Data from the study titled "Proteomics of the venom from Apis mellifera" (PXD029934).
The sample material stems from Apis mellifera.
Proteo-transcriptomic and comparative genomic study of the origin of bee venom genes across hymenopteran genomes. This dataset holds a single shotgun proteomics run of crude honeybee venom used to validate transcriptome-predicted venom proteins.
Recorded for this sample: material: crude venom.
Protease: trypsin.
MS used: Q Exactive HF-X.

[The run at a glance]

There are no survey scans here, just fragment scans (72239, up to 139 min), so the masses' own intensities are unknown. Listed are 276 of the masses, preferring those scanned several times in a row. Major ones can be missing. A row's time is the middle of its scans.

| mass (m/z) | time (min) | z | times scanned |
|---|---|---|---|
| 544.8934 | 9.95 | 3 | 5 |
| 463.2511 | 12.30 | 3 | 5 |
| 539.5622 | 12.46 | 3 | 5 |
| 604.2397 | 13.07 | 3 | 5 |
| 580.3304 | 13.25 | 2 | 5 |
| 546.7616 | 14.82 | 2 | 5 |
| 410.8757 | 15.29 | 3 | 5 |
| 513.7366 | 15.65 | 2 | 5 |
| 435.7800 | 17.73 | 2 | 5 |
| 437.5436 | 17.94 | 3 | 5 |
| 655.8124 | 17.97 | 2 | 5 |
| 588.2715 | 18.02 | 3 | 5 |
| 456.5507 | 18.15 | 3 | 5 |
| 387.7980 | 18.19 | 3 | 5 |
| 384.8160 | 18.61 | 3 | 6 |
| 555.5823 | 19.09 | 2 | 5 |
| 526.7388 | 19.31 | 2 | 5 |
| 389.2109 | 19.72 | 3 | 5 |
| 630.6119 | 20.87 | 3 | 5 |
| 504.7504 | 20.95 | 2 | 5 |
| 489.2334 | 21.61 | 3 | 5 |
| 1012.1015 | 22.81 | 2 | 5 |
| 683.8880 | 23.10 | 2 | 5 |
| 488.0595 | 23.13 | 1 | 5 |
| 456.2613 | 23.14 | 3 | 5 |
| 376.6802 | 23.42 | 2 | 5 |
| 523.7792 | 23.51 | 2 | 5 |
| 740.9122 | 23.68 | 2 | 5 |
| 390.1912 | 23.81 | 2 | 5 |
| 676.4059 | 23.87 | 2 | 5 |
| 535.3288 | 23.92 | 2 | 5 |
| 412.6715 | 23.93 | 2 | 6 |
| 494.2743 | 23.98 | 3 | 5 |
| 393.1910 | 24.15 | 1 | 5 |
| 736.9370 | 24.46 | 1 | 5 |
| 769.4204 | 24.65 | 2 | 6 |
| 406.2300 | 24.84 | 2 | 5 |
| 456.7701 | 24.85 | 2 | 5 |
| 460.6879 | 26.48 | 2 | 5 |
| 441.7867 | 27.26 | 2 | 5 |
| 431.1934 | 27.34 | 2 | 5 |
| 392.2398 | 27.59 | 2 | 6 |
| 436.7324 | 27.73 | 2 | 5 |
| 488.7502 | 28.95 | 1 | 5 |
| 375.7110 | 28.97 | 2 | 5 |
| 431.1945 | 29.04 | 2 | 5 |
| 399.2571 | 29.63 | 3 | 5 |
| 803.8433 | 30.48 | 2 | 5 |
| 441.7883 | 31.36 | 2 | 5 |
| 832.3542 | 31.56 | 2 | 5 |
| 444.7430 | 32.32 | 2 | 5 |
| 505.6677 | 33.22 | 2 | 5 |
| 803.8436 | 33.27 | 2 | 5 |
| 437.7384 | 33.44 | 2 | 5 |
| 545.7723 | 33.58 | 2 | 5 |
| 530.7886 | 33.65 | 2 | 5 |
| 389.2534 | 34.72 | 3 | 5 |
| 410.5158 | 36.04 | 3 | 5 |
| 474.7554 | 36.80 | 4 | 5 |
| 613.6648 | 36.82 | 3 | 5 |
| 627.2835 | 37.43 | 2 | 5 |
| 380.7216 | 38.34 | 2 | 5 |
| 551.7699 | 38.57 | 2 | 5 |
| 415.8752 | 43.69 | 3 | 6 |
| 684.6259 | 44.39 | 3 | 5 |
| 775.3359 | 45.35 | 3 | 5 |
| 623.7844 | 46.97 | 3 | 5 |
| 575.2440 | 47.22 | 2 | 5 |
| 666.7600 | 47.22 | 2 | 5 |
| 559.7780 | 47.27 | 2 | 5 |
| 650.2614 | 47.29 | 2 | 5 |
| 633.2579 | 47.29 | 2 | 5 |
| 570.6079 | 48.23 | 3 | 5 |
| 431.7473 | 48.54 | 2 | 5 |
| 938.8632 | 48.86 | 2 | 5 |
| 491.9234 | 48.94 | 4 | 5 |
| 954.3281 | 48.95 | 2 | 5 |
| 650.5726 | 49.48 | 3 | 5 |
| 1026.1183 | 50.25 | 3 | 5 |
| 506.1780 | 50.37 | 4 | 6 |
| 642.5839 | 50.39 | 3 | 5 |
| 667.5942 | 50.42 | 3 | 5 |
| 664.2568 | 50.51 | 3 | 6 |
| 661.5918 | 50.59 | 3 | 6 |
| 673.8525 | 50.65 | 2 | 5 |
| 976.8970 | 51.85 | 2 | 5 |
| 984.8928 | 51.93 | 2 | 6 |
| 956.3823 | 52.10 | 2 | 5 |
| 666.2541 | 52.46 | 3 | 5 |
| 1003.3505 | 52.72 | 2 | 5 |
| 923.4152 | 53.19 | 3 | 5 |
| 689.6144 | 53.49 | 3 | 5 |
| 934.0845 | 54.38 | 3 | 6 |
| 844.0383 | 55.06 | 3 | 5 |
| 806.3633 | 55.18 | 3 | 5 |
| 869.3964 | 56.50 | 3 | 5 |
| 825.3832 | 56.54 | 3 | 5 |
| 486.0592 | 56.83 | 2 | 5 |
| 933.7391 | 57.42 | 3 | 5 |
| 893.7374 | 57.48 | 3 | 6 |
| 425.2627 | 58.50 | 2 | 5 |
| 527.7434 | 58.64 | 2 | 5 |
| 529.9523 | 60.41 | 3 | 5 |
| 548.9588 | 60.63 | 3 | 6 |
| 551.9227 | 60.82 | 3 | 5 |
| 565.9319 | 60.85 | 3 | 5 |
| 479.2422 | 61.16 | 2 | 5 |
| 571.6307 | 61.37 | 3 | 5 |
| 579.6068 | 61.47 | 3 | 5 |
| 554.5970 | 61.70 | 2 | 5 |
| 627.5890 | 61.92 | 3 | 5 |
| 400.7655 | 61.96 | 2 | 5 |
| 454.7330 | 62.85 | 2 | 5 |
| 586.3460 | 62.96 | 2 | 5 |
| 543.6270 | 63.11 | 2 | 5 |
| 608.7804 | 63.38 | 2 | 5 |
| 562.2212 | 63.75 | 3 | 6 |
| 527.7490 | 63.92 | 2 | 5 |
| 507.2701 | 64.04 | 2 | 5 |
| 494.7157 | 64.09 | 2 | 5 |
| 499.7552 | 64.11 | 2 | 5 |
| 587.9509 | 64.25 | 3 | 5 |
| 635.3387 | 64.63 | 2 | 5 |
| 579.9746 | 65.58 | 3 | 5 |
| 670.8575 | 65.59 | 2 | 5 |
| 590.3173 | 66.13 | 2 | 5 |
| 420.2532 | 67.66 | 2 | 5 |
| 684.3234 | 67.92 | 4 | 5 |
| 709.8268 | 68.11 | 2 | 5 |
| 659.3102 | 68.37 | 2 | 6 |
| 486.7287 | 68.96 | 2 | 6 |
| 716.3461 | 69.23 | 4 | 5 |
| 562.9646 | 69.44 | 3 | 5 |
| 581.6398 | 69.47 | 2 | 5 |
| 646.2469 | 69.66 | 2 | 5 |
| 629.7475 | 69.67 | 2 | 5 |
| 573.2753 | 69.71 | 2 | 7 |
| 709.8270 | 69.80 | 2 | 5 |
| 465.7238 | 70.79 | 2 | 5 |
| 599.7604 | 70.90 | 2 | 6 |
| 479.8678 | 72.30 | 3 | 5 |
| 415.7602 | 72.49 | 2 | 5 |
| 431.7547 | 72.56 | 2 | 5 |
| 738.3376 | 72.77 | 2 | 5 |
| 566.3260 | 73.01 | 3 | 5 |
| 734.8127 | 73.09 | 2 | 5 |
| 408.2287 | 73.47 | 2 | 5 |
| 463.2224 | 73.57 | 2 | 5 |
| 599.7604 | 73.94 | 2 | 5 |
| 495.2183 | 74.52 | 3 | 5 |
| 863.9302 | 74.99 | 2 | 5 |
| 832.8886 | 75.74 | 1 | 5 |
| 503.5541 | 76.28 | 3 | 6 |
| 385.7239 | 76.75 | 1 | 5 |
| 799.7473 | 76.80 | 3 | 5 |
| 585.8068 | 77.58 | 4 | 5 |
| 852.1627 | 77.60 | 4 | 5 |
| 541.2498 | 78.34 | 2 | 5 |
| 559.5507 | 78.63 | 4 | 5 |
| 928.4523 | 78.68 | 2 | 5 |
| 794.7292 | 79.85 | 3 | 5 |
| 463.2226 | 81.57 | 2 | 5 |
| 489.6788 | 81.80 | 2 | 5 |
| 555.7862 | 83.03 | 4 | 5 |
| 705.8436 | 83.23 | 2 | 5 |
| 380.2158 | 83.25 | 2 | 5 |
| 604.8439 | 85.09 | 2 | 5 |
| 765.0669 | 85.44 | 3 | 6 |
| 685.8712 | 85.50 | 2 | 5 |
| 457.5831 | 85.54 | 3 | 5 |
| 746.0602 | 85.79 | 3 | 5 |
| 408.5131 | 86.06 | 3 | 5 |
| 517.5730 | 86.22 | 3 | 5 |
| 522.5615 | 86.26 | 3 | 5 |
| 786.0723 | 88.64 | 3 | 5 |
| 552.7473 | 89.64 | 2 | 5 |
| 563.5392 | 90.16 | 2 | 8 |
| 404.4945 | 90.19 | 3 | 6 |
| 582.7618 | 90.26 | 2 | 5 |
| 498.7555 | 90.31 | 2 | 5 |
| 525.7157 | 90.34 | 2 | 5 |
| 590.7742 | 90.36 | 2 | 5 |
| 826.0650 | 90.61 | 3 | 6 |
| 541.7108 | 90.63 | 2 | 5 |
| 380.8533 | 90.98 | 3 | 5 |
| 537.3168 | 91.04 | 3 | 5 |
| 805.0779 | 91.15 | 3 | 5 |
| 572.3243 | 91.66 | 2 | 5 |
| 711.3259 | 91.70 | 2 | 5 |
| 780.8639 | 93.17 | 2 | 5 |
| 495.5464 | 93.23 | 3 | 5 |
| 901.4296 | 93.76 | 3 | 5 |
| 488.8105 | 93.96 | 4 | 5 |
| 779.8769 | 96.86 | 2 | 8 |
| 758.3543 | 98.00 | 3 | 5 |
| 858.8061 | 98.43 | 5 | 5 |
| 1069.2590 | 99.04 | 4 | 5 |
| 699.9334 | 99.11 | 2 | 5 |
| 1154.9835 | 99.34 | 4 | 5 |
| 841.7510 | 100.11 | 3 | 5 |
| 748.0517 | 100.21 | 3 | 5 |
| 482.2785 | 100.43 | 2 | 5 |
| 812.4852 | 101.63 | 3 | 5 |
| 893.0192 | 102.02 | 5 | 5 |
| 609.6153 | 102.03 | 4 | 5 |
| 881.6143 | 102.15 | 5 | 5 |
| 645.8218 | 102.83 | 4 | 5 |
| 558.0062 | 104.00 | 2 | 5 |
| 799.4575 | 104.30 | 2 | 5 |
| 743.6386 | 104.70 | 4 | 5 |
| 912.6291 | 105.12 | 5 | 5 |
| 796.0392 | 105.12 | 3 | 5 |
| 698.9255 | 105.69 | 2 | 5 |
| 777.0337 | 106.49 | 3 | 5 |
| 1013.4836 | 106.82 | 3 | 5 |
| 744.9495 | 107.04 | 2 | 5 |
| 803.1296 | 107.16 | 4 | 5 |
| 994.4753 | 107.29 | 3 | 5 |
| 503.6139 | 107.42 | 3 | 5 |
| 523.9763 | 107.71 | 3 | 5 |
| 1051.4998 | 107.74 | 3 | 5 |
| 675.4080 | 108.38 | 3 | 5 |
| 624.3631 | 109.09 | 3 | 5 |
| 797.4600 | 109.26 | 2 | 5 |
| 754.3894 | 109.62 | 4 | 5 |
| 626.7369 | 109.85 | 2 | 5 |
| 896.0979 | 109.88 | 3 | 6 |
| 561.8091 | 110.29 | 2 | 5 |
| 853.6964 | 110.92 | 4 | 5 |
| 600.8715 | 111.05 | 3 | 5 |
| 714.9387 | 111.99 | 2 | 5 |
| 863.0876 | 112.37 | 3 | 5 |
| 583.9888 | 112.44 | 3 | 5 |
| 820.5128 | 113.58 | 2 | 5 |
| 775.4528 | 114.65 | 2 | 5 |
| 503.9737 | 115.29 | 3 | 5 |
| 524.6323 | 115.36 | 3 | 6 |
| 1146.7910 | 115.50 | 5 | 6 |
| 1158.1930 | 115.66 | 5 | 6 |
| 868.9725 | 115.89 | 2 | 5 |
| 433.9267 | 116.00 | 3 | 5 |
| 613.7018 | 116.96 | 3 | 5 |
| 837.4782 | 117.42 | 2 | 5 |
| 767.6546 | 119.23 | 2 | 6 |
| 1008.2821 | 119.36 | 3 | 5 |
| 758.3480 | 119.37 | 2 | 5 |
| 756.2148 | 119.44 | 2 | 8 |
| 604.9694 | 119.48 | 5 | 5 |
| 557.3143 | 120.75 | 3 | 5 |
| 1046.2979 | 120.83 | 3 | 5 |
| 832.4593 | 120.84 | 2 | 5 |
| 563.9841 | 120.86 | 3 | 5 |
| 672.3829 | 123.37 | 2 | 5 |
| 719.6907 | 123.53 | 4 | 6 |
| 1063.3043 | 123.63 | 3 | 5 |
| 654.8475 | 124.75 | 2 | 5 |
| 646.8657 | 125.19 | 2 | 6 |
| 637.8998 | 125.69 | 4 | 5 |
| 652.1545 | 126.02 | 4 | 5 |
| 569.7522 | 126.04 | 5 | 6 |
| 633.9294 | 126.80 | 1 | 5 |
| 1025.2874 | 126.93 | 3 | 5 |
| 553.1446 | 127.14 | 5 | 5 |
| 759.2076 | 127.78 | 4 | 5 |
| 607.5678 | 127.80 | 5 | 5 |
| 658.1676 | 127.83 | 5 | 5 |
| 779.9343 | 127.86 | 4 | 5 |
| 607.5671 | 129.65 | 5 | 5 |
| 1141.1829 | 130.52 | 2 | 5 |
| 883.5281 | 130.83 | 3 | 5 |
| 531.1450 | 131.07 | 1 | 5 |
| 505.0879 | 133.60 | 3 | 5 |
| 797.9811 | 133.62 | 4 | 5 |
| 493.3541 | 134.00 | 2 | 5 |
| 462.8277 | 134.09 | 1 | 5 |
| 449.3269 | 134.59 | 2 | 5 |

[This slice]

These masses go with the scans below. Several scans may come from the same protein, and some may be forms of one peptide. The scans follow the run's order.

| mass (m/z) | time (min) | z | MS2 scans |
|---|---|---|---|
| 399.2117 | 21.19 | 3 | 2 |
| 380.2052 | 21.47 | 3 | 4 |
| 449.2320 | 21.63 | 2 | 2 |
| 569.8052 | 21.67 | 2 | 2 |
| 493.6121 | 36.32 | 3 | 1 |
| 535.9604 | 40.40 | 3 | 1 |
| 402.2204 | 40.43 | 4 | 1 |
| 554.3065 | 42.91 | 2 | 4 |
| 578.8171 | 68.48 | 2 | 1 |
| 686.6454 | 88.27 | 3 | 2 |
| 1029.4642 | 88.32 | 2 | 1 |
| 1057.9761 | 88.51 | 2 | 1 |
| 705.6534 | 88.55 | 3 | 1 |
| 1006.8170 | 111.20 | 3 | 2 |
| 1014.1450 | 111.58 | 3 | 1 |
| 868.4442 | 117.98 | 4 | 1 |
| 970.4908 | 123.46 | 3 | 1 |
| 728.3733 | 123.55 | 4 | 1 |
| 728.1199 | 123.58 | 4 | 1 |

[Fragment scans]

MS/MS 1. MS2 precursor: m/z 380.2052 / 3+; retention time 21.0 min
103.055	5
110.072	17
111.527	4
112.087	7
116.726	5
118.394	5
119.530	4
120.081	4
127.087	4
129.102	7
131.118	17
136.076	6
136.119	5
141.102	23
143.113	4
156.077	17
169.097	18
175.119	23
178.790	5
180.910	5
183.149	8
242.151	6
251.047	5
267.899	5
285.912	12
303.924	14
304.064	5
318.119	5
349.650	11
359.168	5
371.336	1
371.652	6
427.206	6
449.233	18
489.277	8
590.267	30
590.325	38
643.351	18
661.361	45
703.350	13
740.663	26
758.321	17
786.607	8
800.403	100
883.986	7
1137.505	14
Possible peptides:
#1 IQPPLYHDR (confidence 0.99)
Matched peaks: Imm-H = 110.072 | Imm-R-NH3 = 112.087 | Imm-Y = 136.076 | y1 = 175.119 | b2 = 242.151 | y3 = 427.206 | y7²⁺ = 449.233 | y4 = 590.267 | y5 = 703.350 | y6 = 800.403

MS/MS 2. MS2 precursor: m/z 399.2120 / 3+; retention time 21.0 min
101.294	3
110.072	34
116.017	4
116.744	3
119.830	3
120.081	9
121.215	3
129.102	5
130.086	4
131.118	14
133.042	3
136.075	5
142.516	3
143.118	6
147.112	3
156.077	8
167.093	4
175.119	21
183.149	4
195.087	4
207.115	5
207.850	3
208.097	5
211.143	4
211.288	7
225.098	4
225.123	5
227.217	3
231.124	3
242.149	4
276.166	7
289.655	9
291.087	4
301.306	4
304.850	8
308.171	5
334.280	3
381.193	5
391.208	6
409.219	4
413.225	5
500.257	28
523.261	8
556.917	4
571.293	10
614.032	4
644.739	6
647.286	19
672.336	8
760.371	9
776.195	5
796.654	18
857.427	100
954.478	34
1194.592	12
Against scan 1, the neutral mass is about 57.02 Da heavier. The peaks in common include scan 1's b2 and y1. Shifted by that mass: that scan's y4 to 647.286, y5 to 760.371, y6 to 857.427.
Possible peptides:
#1 IQPPLYH[Carbamidomethyl]DR (confidence 0.50)
#2 IQPPLYHD[Carbamidomethyl]R (confidence 0.20)
Localization is not certain.
Matched peaks (first sequence): Imm-H = 110.072 | Imm-Y = 136.075 | y1 = 175.119 | int(PL-CO) = 183.149 | int(PL) = 211.143 | b2-NH3 = 225.123 | b2 = 242.149 | y4 = 647.286 | y5 = 760.371 | y6 = 857.427 | y7 = 954.478

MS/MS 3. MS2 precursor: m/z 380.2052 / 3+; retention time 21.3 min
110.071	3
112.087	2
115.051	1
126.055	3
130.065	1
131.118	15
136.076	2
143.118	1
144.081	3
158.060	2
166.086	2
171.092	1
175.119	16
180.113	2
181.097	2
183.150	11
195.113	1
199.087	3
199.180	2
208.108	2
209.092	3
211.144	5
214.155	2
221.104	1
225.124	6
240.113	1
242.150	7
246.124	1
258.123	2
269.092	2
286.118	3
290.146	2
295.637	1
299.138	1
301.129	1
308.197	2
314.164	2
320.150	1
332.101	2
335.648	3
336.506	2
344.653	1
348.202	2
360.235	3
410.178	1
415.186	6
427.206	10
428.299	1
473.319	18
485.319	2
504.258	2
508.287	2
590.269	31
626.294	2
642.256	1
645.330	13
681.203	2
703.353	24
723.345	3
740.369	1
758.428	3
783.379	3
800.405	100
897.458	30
The same precursor as scan 1 and at about the same time. Recurring here: scan 1's b2, y1, y3, y4, y5 and y6.
Possible peptides:
#1 IQPPLYHDR (confidence 0.99)
Matched peaks: Imm-H = 110.071 | Imm-R-NH3 = 112.087 | Imm-Y = 136.076 | y1 = 175.119 | int(PL-CO) = 183.150 | int(PP) = 195.113 | int(PL) = 211.144 | a2 = 214.155 | b2-NH3 = 225.124 | b2 = 242.150 | y2 = 290.146 | y4²⁺ = 295.637 | int(YH) = 301.129 | int(PPL) = 308.197 | y3-NH3 = 410.178 | y3 = 427.206 | y8-H2O²⁺ = 504.258 | y4 = 590.269 | int(PLYHD) = 626.294 | y5 = 703.353 | int(PPLYHD) = 723.345 | y6-NH3 = 783.379 | y6 = 800.405 | y7 = 897.458

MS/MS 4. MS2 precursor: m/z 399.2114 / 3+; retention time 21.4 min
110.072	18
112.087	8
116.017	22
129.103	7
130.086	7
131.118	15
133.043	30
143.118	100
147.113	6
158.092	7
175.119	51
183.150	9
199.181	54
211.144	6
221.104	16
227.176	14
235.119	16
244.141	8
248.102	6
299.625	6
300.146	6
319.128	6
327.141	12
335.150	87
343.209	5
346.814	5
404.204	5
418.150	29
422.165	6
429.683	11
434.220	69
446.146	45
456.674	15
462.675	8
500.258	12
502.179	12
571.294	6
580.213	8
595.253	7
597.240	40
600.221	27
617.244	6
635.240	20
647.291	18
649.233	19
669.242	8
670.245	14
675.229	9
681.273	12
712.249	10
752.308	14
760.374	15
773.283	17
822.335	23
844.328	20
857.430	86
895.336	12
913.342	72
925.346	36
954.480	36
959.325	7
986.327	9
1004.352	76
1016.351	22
Compared with scan 1, this peptide measures about 57.02 Da heavier. Recurring here: that scan's y1. Moved by the same mass: scan 1's y4 to 647.291, y5 to 760.374, y6 to 857.430.
Possible peptides:
#1 IQPPLYH[Carbamidomethyl]DR (confidence 0.50)
#2 IQPPLYHD[Carbamidomethyl]R (confidence 0.20)
Localization is not certain.
Matched peaks (first sequence): Imm-H = 110.072 | Imm-R-NH3 = 112.087 | y1-NH3 = 158.092 | y1 = 175.119 | y4 = 647.291 | y5 = 760.374 | y6 = 857.430 | y7 = 954.480

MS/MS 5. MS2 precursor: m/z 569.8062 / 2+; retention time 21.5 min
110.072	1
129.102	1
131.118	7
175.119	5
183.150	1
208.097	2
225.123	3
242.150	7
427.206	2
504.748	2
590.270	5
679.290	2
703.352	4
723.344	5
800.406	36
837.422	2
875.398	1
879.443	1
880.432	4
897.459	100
Same neutral mass as scan 1, in a different charge state. The peaks in common include that scan's b2, y1, y3, y4, y5 and y6.
Possible peptides:
#1 IQPPLYHDR (confidence 0.99)
Matched peaks: Imm-H = 110.072 | y1 = 175.119 | b2-NH3 = 225.123 | b2 = 242.150 | y3 = 427.206 | y8-NH3²⁺ = 504.748 | y4 = 590.270 | y5 = 703.352 | int(PPLYHD) = 723.344 | y6 = 800.406 | y7-H2O = 879.443 | y7-NH3 = 880.432 | y7 = 897.459

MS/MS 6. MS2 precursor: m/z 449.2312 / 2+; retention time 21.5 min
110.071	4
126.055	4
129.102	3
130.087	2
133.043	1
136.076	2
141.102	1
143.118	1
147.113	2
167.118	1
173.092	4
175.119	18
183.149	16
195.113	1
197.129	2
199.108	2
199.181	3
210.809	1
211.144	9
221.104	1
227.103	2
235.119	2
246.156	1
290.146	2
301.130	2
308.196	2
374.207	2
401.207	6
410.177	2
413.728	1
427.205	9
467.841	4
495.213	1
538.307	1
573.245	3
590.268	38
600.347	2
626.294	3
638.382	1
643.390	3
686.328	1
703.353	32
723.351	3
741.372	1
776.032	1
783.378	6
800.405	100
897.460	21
Relative to scan 1, the neutral mass is about 241.15 Da lighter. Shared peaks include that scan's y1, y3, y4, y5 and y6.
Possible peptides:
#1 PPLYHDR (confidence 0.99)
Matched peaks: Imm-H = 110.071 | Imm-Y = 136.076 | a2 = 167.118 | y1 = 175.119 | int(PL-CO) = 183.149 | b2 = 195.113 | int(PL) = 211.144 | y2 = 290.146 | int(YH) = 301.130 | b3 = 308.196 | int(PLY) = 374.207 | y3-NH3 = 410.177 | y3 = 427.205 | y4-NH3 = 573.245 | y4 = 590.268 | int(PLYHD) = 626.294 | y5-NH3 = 686.328 | y5 = 703.353 | b6 = 723.351 | y6-NH3 = 783.378 | y6 = 800.405 | parent = 897.460

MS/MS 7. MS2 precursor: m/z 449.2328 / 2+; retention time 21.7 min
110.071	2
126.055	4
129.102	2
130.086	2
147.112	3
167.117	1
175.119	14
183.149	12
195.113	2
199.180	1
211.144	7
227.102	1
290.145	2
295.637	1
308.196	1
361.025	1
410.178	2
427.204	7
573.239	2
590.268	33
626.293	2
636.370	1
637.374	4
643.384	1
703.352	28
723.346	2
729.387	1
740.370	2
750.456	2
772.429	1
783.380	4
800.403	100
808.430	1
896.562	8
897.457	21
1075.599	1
The same precursor as scan 6 and at about the same time. The peaks in common include scan 6's b3, b6, y1, y2, y3, y4, y5 and y6.
Possible peptides:
#1 PPLYHDR (confidence 0.99)
Matched peaks: Imm-H = 110.071 | a2 = 167.117 | y1 = 175.119 | int(PL-CO) = 183.149 | b2 = 195.113 | int(PL) = 211.144 | y2 = 290.145 | y4²⁺ = 295.637 | b3 = 308.196 | y3-NH3 = 410.178 | y3 = 427.204 | y4-NH3 = 573.239 | y4 = 590.268 | int(PLYHD) = 626.293 | y5 = 703.352 | b6 = 723.346 | y6-NH3 = 783.380 | y6 = 800.403 | parent = 897.457

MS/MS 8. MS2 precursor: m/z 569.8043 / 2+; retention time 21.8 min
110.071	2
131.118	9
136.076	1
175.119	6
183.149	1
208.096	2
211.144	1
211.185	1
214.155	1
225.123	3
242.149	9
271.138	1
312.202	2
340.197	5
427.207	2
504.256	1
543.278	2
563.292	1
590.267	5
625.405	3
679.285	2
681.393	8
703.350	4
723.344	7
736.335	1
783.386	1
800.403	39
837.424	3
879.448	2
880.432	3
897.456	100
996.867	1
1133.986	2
The same neutral mass as scan 1, in a different charge state. The peaks in common include scan 1's b2, y1, y3, y4, y5 and y6.
Possible peptides:
#1 IQPPLYHDR (confidence 0.99)
Matched peaks: Imm-H = 110.071 | Imm-Y = 136.076 | y1 = 175.119 | int(PL-CO) = 183.149 | int(PL) = 211.144 | a2 = 214.155 | b2-NH3 = 225.123 | b2 = 242.149 | y3 = 427.207 | y8-H2O²⁺ = 504.256 | y4 = 590.267 | y5 = 703.350 | int(PPLYHD) = 723.344 | y6 = 800.403 | y7-H2O = 879.448 | y7-NH3 = 880.432 | y7 = 897.456

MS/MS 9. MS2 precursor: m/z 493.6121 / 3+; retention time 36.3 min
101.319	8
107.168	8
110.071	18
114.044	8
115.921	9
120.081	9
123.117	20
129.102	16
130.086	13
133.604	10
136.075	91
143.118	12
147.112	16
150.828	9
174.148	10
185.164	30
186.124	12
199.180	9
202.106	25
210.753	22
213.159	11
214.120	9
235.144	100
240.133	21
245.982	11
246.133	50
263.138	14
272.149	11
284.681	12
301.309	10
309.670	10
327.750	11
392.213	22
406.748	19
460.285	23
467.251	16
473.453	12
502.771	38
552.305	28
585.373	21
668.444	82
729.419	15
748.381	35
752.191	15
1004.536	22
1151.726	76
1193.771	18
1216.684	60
Possible peptides:
#1 YVIVAK[Carbamidomethyl]LQDSGTK (confidence 0.75)
Matched peaks: y1-H2O = 129.102 | y1-NH3 = 130.086 | Imm-Y = 136.075 | y1 = 147.112 | int(VI-CO) = 185.164 | int(VI) = 213.159 | a2 = 235.144 | b2 = 263.138 | y4 = 392.213 | y8²⁺ = 467.251 | y9²⁺ = 502.771 | y10²⁺ = 552.305 | y7 = 748.381 | y9 = 1004.536 | y11 = 1216.684

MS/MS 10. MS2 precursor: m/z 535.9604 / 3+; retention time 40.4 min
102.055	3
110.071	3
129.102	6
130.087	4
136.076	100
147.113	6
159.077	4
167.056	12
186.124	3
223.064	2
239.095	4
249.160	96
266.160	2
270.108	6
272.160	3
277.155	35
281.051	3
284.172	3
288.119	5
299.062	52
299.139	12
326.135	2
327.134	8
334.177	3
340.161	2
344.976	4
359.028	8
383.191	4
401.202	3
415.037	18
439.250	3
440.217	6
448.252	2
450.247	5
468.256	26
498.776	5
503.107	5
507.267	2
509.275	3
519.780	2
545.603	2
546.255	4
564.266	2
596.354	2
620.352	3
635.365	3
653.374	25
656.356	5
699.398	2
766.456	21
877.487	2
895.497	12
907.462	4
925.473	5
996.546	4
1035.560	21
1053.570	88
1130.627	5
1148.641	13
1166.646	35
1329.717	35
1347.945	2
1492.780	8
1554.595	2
Possible peptides:
#1 LYYLGTELGKPSHK (confidence 0.99)
Matched peaks: Imm-E = 102.055 | Imm-H = 110.071 | y1-H2O = 129.102 | y1-NH3 = 130.087 | Imm-Y = 136.076 | y1 = 147.113 | int(GT) = 159.077 | int(GK) = 186.124 | a2 = 249.160 | y2-H2O = 266.160 | int(GTE-H2O) = 270.108 | int(LGT) = 272.160 | b2 = 277.155 | y2 = 284.172 | int(GTE) = 288.119 | int(YY-CO) = 299.139 | int(YY) = 327.134 | int(YLG) = 334.177 | int(LGTE) = 401.202 | y8-H2O²⁺ = 439.250 | b3 = 440.217 | y8²⁺ = 448.252 | y4-H2O = 450.247 | y4 = 468.256 | y9²⁺ = 498.776 | y5 = 596.354 | y6-H2O = 635.365 | y6 = 653.374 | y12-H2O²⁺ = 656.356 | y7 = 766.456 | y8-H2O = 877.487 | y8 = 895.497 | y9 = 996.546 | y10-H2O = 1035.560 | y10 = 1053.570 | y11-H2O = 1148.641 | y11 = 1166.646 | y12 = 1329.717 | y13 = 1492.780

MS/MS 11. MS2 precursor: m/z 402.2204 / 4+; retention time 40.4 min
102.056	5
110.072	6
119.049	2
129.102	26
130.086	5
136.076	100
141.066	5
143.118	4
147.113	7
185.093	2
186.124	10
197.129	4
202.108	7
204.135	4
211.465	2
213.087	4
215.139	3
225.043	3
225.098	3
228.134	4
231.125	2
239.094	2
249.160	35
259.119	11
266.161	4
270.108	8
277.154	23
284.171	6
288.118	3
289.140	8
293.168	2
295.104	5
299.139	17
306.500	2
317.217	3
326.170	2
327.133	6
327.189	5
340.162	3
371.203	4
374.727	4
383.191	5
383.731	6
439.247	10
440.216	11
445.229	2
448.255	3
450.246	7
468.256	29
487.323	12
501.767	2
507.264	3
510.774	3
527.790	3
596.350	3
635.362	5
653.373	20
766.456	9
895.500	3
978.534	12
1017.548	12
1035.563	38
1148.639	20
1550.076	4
Same neutral mass as scan 10, in a different charge state and at about the same time. Shared peaks include scan 10's y1, y2, y4, y5, y6, y7, y8 and y8²⁺.
Possible peptides:
#1 LYYLGTELGKPSHK (confidence 0.99)
Matched peaks: Imm-E = 102.056 | Imm-H = 110.072 | y1-H2O = 129.102 | y1-NH3 = 130.086 | Imm-Y = 136.076 | y1 = 147.113 | int(PS) = 185.093 | int(GK) = 186.124 | int(SH) = 225.098 | a2 = 249.160 | y2-H2O = 266.161 | int(GTE-H2O) = 270.108 | b2 = 277.154 | y2 = 284.171 | int(GTE) = 288.118 | int(YY-CO) = 299.139 | int(YY) = 327.133 | y6²⁺ = 327.189 | y3 = 371.203 | y7-H2O²⁺ = 374.727 | y7²⁺ = 383.731 | y8-H2O²⁺ = 439.247 | b3 = 440.216 | y8²⁺ = 448.255 | y4-H2O = 450.246 | y4 = 468.256 | y5 = 596.350 | y6-H2O = 635.362 | y6 = 653.373 | y7 = 766.456 | y8 = 895.500 | y9-H2O = 978.534 | y10-H2O = 1035.563 | y11-H2O = 1148.639

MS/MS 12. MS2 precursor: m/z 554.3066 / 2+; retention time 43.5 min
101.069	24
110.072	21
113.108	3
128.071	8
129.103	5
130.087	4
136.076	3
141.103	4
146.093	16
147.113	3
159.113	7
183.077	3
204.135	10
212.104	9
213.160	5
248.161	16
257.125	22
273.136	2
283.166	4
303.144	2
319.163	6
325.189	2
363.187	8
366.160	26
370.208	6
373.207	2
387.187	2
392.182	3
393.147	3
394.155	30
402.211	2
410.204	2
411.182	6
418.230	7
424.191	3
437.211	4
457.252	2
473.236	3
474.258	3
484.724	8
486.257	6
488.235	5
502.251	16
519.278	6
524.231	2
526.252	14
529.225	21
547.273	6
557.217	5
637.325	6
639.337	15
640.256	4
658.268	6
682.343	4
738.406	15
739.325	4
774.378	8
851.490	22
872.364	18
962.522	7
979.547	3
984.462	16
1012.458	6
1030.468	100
Possible peptides:
#1 [Carbamidomethyl]-AQLVLYDTK (confidence 0.90)
Matched peaks: a1 = 101.069 | y1-H2O = 129.103 | y1-NH3 = 130.087 | Imm-Y = 136.076 | y1 = 147.113 | y2 = 248.161 | b2 = 257.125 | y3 = 363.187 | b3 = 370.208 | int(LYD) = 392.182 | y4 = 526.252 | y5 = 639.337 | y6 = 738.406 | y7 = 851.490 | y8-NH3 = 962.522 | y8 = 979.547

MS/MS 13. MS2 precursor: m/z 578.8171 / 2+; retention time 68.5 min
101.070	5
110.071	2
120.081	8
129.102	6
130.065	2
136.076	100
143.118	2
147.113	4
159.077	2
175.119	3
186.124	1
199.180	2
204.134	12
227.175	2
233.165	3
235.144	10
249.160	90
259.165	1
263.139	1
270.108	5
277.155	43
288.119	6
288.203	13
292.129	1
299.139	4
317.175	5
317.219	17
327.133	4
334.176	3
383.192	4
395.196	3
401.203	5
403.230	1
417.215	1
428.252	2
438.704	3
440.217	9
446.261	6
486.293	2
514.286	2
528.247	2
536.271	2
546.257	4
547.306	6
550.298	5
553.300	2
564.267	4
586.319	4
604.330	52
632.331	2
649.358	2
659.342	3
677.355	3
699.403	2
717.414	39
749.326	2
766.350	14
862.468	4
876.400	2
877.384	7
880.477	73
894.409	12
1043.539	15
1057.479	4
Against scan 11, the neutral mass is about 449.23 Da lighter. Shared peaks include scan 11's b2, b3 and y1. Shifted by that mass: that scan's y6 to 204.134 (y2 here), y7 to 317.219 (y3 here), y8 to 446.261 (y4 here).
Possible peptides:
#1 LYYLGTELGK (confidence 0.99)
Matched peaks: y1-H2O = 129.102 | Imm-Y = 136.076 | y1 = 147.113 | int(GT) = 159.077 | y2-H2O = 186.124 | y2 = 204.134 | a2 = 249.160 | int(GTE-H2O) = 270.108 | b2 = 277.155 | int(GTE) = 288.119 | int(YY-CO) = 299.139 | y3 = 317.219 | int(YY) = 327.133 | int(YLG) = 334.176 | int(LGTE) = 401.203 | y4-H2O = 428.252 | b3 = 440.217 | y4 = 446.261 | y5 = 547.306 | b4 = 553.300 | y6-H2O = 586.319 | y6 = 604.330 | y7-H2O = 699.403 | y7 = 717.414 | y8-H2O = 862.468 | y8 = 880.477 | y9 = 1043.539

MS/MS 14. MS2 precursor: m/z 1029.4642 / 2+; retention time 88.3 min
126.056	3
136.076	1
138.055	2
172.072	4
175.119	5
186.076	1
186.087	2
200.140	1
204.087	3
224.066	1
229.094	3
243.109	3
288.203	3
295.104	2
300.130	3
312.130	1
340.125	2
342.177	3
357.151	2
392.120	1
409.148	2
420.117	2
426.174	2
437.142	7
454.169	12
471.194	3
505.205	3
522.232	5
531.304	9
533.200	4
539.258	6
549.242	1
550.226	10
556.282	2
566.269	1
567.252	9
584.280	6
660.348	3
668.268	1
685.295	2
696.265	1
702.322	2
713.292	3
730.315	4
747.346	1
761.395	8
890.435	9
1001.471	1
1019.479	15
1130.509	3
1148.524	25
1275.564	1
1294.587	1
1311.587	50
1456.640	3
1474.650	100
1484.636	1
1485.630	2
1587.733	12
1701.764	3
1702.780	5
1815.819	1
Possible peptides:
#1 GNANNIYYEEETEGWLR (confidence 0.99)
Matched peaks: Imm-Y = 136.076 | b2 = 172.072 | y1 = 175.119 | int(NA) = 186.087 | int(NN) = 229.094 | b3 = 243.109 | y2 = 288.203 | int(NAN) = 300.130 | b4-NH3 = 340.125 | int(NNI) = 342.177 | b4 = 357.151 | b5-NH3 = 454.169 | b5 = 471.194 | y4 = 531.304 | a6 = 556.282 | b6-H2O = 566.269 | b6-NH3 = 567.252 | b6 = 584.280 | y5 = 660.348 | b7-NH3 = 730.315 | b7 = 747.346 | y6 = 761.395 | y7 = 890.435 | y8-H2O = 1001.471 | y8 = 1019.479 | y9-H2O = 1130.509 | y9 = 1148.524 | y10 = 1311.587 | y11-H2O = 1456.640 | y11 = 1474.650 | y12 = 1587.733 | y13 = 1701.764 | y13 isotope = 1702.780 | y14 = 1815.819

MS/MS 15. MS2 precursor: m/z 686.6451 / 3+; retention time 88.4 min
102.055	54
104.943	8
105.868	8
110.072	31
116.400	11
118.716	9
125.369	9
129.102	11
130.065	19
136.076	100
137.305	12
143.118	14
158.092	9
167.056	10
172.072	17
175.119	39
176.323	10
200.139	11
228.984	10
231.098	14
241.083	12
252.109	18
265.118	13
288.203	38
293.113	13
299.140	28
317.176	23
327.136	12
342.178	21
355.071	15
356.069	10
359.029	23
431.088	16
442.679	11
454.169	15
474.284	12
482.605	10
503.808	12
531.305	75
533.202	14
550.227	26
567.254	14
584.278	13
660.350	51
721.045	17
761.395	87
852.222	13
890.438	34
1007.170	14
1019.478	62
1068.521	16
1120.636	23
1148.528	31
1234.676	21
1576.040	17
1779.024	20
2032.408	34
The same neutral mass as scan 14, in a different charge state and at about the same time. The peaks in common include scan 14's y1, y2, y4, y5, y6, y7, y8 and y9.
Possible peptides:
#1 GNANNIYYEEETEGWLR (confidence 0.99)
Matched peaks: Imm-E = 102.055 | Imm-Y = 136.076 | y1-NH3 = 158.092 | b2 = 172.072 | y1 = 175.119 | int(ET) = 231.098 | int(YE-CO) = 265.118 | y2 = 288.203 | int(YE) = 293.113 | int(YY-CO) = 299.140 | int(YY) = 327.136 | int(NNI) = 342.178 | b5-NH3 = 454.169 | y3 = 474.284 | y4 = 531.305 | b6-NH3 = 567.254 | b6 = 584.278 | y5 = 660.350 | y6 = 761.395 | y7 = 890.438 | y8 = 1019.478 | y9 = 1148.528

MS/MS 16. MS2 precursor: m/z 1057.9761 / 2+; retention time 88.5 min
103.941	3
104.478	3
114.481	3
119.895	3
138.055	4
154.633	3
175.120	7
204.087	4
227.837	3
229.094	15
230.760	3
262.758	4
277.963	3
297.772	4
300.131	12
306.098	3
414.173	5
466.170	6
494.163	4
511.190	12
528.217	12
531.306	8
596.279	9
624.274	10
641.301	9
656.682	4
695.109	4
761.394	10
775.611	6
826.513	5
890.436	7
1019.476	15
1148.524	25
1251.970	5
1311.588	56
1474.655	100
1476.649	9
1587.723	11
Compared with scan 14, this peptide measures about 57.02 Da heavier. Recurring here: that scan's y4, y6, y7, y8, y9, y10, y11 and y12. Moved by the same mass: scan 14's b2 to 229.094, b3 to 300.131, b4 to 414.173, b5 to 528.217, b6 to 641.301.
Possible peptides:
#1 [Carbamidomethyl]-GNANNIYYEEETEGWLR (confidence 0.50)
Matched peaks: y1 = 175.120 | b2 = 229.094 | b3 = 300.131 | b4 = 414.173 | b5-NH3 = 511.190 | b5 = 528.217 | y4 = 531.306 | b6-NH3 = 624.274 | b6 = 641.301 | y6 = 761.394 | y7 = 890.436 | y8 = 1019.476 | y9 = 1148.524 | y10 = 1311.588 | y11 = 1474.655 | y12 = 1587.723

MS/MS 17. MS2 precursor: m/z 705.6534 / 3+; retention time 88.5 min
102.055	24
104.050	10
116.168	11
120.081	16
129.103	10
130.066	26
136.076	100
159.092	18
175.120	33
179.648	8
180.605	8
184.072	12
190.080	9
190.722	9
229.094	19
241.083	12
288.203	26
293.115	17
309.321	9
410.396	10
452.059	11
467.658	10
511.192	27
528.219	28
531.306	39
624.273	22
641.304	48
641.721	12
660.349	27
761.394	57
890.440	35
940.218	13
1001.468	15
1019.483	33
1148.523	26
Against scan 14, the neutral mass is about 57.02 Da heavier. Shared peaks include scan 14's y1, y2, y4, y5, y6, y7, y8 and y9. Shifted by that mass: that scan's b2 to 229.094, b5 to 528.219, b6 to 641.304.
Possible peptides:
#1 [Carbamidomethyl]-GNANNIYYEEETEGWLR (confidence 0.65)
Matched peaks: Imm-E = 102.055 | Imm-Y = 136.076 | Imm-W = 159.092 | y1 = 175.120 | b2 = 229.094 | y2 = 288.203 | int(YE) = 293.115 | b5-NH3 = 511.192 | b5 = 528.219 | y4 = 531.306 | b6-NH3 = 624.273 | b6 = 641.304 | y5 = 660.349 | y6 = 761.394 | y7 = 890.440 | y8-H2O = 1001.468 | y8 = 1019.483 | y9 = 1148.523

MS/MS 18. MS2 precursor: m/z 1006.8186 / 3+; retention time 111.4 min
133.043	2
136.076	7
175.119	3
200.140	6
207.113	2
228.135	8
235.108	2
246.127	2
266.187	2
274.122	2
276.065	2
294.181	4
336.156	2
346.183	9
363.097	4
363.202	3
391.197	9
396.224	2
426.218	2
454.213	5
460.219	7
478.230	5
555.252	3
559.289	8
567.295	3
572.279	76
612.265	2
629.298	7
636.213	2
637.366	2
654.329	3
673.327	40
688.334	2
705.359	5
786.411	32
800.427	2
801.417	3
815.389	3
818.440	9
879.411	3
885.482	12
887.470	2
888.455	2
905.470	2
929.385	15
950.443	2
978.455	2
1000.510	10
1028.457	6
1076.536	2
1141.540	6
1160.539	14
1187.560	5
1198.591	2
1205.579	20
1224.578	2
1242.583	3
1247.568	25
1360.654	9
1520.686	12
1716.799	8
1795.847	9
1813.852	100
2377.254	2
Possible peptides:
#1 NLYSVQLSGNEPPVC[Carbamidomethyl]LSC[Carbamidomethyl]DVLTPEGNR (confidence 0.99)
Matched peaks: Imm-C(cam) = 133.043 | Imm-Y = 136.076 | y1 = 175.119 | a2 = 200.140 | b2 = 228.135 | int(C[Carbamidomethyl]L-CO) = 246.127 | int(C[Carbamidomethyl]L) = 274.122 | int(C[Carbamidomethyl]D) = 276.065 | int(PPV) = 294.181 | y3 = 346.183 | int(SC[Carbamidomethyl]D) = 363.097 | a3 = 363.202 | b3 = 391.197 | int(PPVC[Carbamidomethyl]) = 454.213 | b4-H2O = 460.219 | b4 = 478.230 | y5-NH3 = 555.252 | b5-H2O = 559.289 | int(PPVC[Carbamidomethyl]L) = 567.295 | y5 = 572.279 | int(PPVC[Carbamidomethyl]LS) = 654.329 | y6 = 673.327 | b6-NH3 = 688.334 | b6 = 705.359 | y7 = 786.411 | b7-H2O = 800.427 | b7-NH3 = 801.417 | b7 = 818.440 | y8 = 885.482 | b8-H2O = 887.470 | b8-NH3 = 888.455 | b8 = 905.470 | y9 = 1000.510 | b10 = 1076.536 | y10 = 1160.539 | b11-H2O = 1187.560 | b11 = 1205.579 | y11 = 1247.568 | y12 = 1360.654 | y13 = 1520.686 | y15 = 1716.799 | y16-H2O = 1795.847 | y16 = 1813.852

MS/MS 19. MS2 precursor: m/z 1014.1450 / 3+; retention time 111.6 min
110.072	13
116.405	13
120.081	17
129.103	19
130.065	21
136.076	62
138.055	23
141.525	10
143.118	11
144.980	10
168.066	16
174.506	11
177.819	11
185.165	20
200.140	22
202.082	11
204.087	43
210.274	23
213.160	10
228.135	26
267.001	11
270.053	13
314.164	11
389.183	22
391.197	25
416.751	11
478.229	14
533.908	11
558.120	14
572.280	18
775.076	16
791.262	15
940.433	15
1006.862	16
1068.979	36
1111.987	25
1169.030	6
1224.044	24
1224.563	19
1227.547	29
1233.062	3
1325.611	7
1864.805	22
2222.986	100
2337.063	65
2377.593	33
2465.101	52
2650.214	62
Possible peptides: unassigned

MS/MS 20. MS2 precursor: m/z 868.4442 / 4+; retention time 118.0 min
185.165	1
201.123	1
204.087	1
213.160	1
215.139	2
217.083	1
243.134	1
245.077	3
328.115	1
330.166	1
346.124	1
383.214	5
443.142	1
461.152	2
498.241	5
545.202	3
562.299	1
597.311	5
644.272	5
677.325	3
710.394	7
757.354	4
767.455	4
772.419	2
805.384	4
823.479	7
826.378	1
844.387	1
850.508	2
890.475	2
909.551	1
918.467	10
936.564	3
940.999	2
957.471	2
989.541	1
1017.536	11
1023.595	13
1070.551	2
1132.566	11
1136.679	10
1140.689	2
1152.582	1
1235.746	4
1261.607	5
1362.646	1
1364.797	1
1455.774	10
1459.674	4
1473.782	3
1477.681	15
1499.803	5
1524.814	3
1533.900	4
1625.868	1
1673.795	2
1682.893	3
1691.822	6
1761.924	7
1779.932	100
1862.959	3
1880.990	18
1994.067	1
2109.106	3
Possible peptides:
#1 LEYRN[Deamidated]GALVDETDLTPGTC[Carbamidomethyl]EVISLLLVDHAR (confidence 0.98)
Matched peaks: int(LV-CO) = 185.165 | int(IS) = 201.123 | int(LV) = 213.160 | a2 = 215.139 | int(TD) = 217.083 | b2 = 243.134 | int(DE) = 245.077 | int(DET-H2O) = 328.115 | int(TDL) = 330.166 | int(DET) = 346.124 | y3 = 383.214 | int(DETD) = 461.152 | y4 = 498.241 | int(PGTC[Carbamidomethyl]E) = 545.202 | b4 = 562.299 | y5 = 597.311 | int(PGTC[Carbamidomethyl]EV) = 644.272 | b5 = 677.325 | y6 = 710.394 | b7 = 805.384 | y7 = 823.479 | y16²⁺ = 890.475 | b8 = 918.467 | y8 = 936.564 | y17²⁺ = 940.999 | a9 = 989.541 | b9 = 1017.536 | y9 = 1023.595 | b10 = 1132.566 | y10 = 1136.679 | y11 = 1235.746 | b11 = 1261.607 | b12 = 1362.646 | y12 = 1364.797 | b13-H2O = 1459.674 | b13 = 1477.681 | y13 = 1524.814 | y14 = 1625.868 | b15-H2O = 1673.795 | y15 = 1682.893 | b15 = 1691.822 | y16-H2O = 1761.924 | y16 = 1779.932 | y17 = 1880.990 | y18 = 1994.067 | y19 = 2109.106

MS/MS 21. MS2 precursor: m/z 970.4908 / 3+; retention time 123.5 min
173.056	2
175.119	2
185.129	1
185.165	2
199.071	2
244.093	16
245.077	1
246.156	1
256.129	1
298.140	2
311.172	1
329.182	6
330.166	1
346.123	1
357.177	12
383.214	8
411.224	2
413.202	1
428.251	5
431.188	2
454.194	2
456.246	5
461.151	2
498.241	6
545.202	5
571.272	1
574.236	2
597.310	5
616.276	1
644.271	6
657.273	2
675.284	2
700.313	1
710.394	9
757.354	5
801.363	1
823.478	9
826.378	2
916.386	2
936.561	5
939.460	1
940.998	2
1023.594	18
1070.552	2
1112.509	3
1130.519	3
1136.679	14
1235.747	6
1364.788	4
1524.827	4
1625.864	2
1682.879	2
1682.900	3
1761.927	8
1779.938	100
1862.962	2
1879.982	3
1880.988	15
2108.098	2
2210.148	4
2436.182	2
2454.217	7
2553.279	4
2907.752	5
Against scan 20, this peptide measures about 561.30 Da lighter. The peaks in common include scan 20's y11, y12, y13, y14, y15, y16, y17 and y17²⁺. Moved by the same mass: scan 20's b7 to 244.093 (b3 here), b8 to 357.177 (b4 here), b9 to 456.246 (b5 here), b10 to 571.272 (b6 here), b11 to 700.313 (b7 here).
Possible peptides:
#1 N[Deamidated]GALVDETDLTPGTC[Carbamidomethyl]EVISLLLVDHAR (confidence 0.98)
Matched peaks: b2 = 173.056 | y1 = 175.119 | int(AL) = 185.129 | b3 = 244.093 | int(DE) = 245.077 | y2 = 246.156 | int(TPG) = 256.129 | a4 = 329.182 | int(TDL) = 330.166 | int(DET) = 346.123 | b4 = 357.177 | y3 = 383.214 | a5 = 428.251 | b5 = 456.246 | int(DETD) = 461.151 | y4 = 498.241 | int(PGTC[Carbamidomethyl]E) = 545.202 | b6 = 571.272 | y5 = 597.310 | int(PGTC[Carbamidomethyl]EV) = 644.271 | b7 = 700.313 | y6 = 710.394 | b8 = 801.363 | y7 = 823.478 | b9 = 916.386 | y8 = 936.561 | y17²⁺ = 940.998 | y9 = 1023.594 | b11-H2O = 1112.509 | b11 = 1130.519 | y10 = 1136.679 | y11 = 1235.747 | y12 = 1364.788 | y13 = 1524.827 | y14 = 1625.864 | y15 = 1682.879 | y16-H2O = 1761.927 | y16 = 1779.938 | y17-H2O = 1862.962 | y17 = 1880.988 | y20 = 2210.148 | y22 = 2454.217 | y23 = 2553.279

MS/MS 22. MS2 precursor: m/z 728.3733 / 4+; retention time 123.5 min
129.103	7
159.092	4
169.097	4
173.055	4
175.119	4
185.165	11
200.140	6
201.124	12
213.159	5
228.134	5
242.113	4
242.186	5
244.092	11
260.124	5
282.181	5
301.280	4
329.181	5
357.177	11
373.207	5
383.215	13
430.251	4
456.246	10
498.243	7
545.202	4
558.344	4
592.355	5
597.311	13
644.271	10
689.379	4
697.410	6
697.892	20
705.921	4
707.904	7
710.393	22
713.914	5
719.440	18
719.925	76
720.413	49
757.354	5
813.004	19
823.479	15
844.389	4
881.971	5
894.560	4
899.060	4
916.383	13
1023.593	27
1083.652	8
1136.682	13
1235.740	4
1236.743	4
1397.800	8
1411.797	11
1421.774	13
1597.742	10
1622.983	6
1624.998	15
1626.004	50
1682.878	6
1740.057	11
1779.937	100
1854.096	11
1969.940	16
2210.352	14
Possible peptides:
#1 N[Deamidated]GALVDETDLTPGTC[Carbamidomethyl]EVISLLLVDHAR with an M+1 precursor (confidence 0.90)
Matched peaks: b2 = 173.055 | y1 = 175.119 | b3 = 244.092 | a4 = 329.181 | b4 = 357.177 | y3 = 383.215 | b5 = 456.246 | y4 = 498.243 | int(PGTC[Carbamidomethyl]E) = 545.202 | y5 = 597.311 | int(PGTC[Carbamidomethyl]EV) = 644.271 | y6 = 710.393 | y7 = 823.479 | y16-NH3²⁺ = 881.971 | b9 = 916.383 | y9 = 1023.593 | y10 = 1136.682 | y11 = 1235.740 | y11 isotope = 1236.743 | y15 = 1682.878 | y16 = 1779.937

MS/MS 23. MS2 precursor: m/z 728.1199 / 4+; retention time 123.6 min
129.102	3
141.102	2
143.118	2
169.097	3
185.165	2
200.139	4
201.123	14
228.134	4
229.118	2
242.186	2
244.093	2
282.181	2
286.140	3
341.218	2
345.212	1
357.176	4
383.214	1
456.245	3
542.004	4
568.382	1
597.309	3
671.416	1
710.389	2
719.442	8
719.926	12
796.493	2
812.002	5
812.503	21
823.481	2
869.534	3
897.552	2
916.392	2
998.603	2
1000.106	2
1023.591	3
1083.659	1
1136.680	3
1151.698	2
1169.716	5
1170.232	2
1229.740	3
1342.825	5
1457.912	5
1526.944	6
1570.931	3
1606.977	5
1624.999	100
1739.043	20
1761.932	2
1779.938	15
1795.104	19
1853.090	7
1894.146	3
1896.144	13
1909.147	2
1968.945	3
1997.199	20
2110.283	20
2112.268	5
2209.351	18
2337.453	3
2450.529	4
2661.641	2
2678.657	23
The same neutral mass as scan 21, at another charge and at about the same time. The peaks in common include scan 21's b9, y3, y5, y6, y7, y9, y10 and y16.
Possible peptides:
#1 N[Deamidated]GALVDETDLTPGTC[Carbamidomethyl]EVISLLLVDHAR (confidence 0.85)
Matched peaks: b3 = 244.093 | b4 = 357.176 | y3 = 383.214 | b5 = 456.245 | y5 = 597.309 | y6 = 710.389 | y7 = 823.481 | b9 = 916.392 | y9 = 1023.591 | y10 = 1136.680 | y16-H2O = 1761.932 | y16 = 1779.938

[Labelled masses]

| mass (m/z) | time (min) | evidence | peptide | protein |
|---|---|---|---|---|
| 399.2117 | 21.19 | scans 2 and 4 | IQPPLYH[Carbamidomethyl]DR (uncertain) | Venom dipeptidyl peptidase 4 (B2D0J4), if the peptide is right |
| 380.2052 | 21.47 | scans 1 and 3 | IQPPLYHDR | Venom dipeptidyl peptidase 4 (B2D0J4) |
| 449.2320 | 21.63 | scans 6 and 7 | PPLYHDR | Venom dipeptidyl peptidase 4 (B2D0J4) |
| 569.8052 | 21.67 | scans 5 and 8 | IQPPLYHDR | Venom dipeptidyl peptidase 4 (B2D0J4) |
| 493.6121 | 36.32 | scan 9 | YVIVAK[Carbamidomethyl]LQDSGTK (uncertain) | Venom dipeptidyl peptidase 4 (B2D0J4), if the peptide is right |
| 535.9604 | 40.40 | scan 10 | LYYLGTELGKPSHK | Venom dipeptidyl peptidase 4 (B2D0J4) |
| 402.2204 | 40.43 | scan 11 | LYYLGTELGKPSHK | Venom dipeptidyl peptidase 4 (B2D0J4) |
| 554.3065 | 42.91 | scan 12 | [Carbamidomethyl]-AQLVLYDTK | Venom dipeptidyl peptidase 4 (B2D0J4) |
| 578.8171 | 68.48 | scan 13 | LYYLGTELGK | Venom dipeptidyl peptidase 4 (B2D0J4) |
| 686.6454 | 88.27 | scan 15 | GNANNIYYEEETEGWLR | Venom dipeptidyl peptidase 4 (B2D0J4) |
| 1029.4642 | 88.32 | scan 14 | GNANNIYYEEETEGWLR | Venom dipeptidyl peptidase 4 (B2D0J4) |
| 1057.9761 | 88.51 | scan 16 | [Carbamidomethyl]-GNANNIYYEEETEGWLR (uncertain) | Venom dipeptidyl peptidase 4 (B2D0J4), if the peptide is right |
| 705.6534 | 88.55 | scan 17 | [Carbamidomethyl]-GNANNIYYEEETEGWLR (uncertain) | Venom dipeptidyl peptidase 4 (B2D0J4), if the peptide is right |
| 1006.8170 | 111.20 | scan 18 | NLYSVQLSGNEPPVC[Carbamidomethyl]LSC[Carbamidomethyl]DVLTPEGNR | Venom dipeptidyl peptidase 4 (B2D0J4) |
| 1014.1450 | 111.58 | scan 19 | unknown | - |
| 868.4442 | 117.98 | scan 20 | LEYRN[Deamidated]GALVDETDLTPGTC[Carbamidomethyl]EVISLLLVDHAR | Venom dipeptidyl peptidase 4 (B2D0J4) |
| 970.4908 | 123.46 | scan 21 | N[Deamidated]GALVDETDLTPGTC[Carbamidomethyl]EVISLLLVDHAR | Venom dipeptidyl peptidase 4 (B2D0J4) |
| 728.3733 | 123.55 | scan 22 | N[Deamidated]GALVDETDLTPGTC[Carbamidomethyl]EVISLLLVDHAR with an M+1 precursor | Venom dipeptidyl peptidase 4 (B2D0J4) |
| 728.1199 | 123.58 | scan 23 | N[Deamidated]GALVDETDLTPGTC[Carbamidomethyl]EVISLLLVDHAR | Venom dipeptidyl peptidase 4 (B2D0J4) |

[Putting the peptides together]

- Scans 1, 3, 5, 6, 7, 8, 10, 11, 12, 13, 14, 15, 18, 20, 21, 22 and 23: 9 peptides of Venom dipeptidyl peptidase 4 (B2D0J4). These scans cover residues 332-366, 389-419 and 422-462 of its 775 residues. Scans 2, 4, 9, 16 and 17 may belong here too.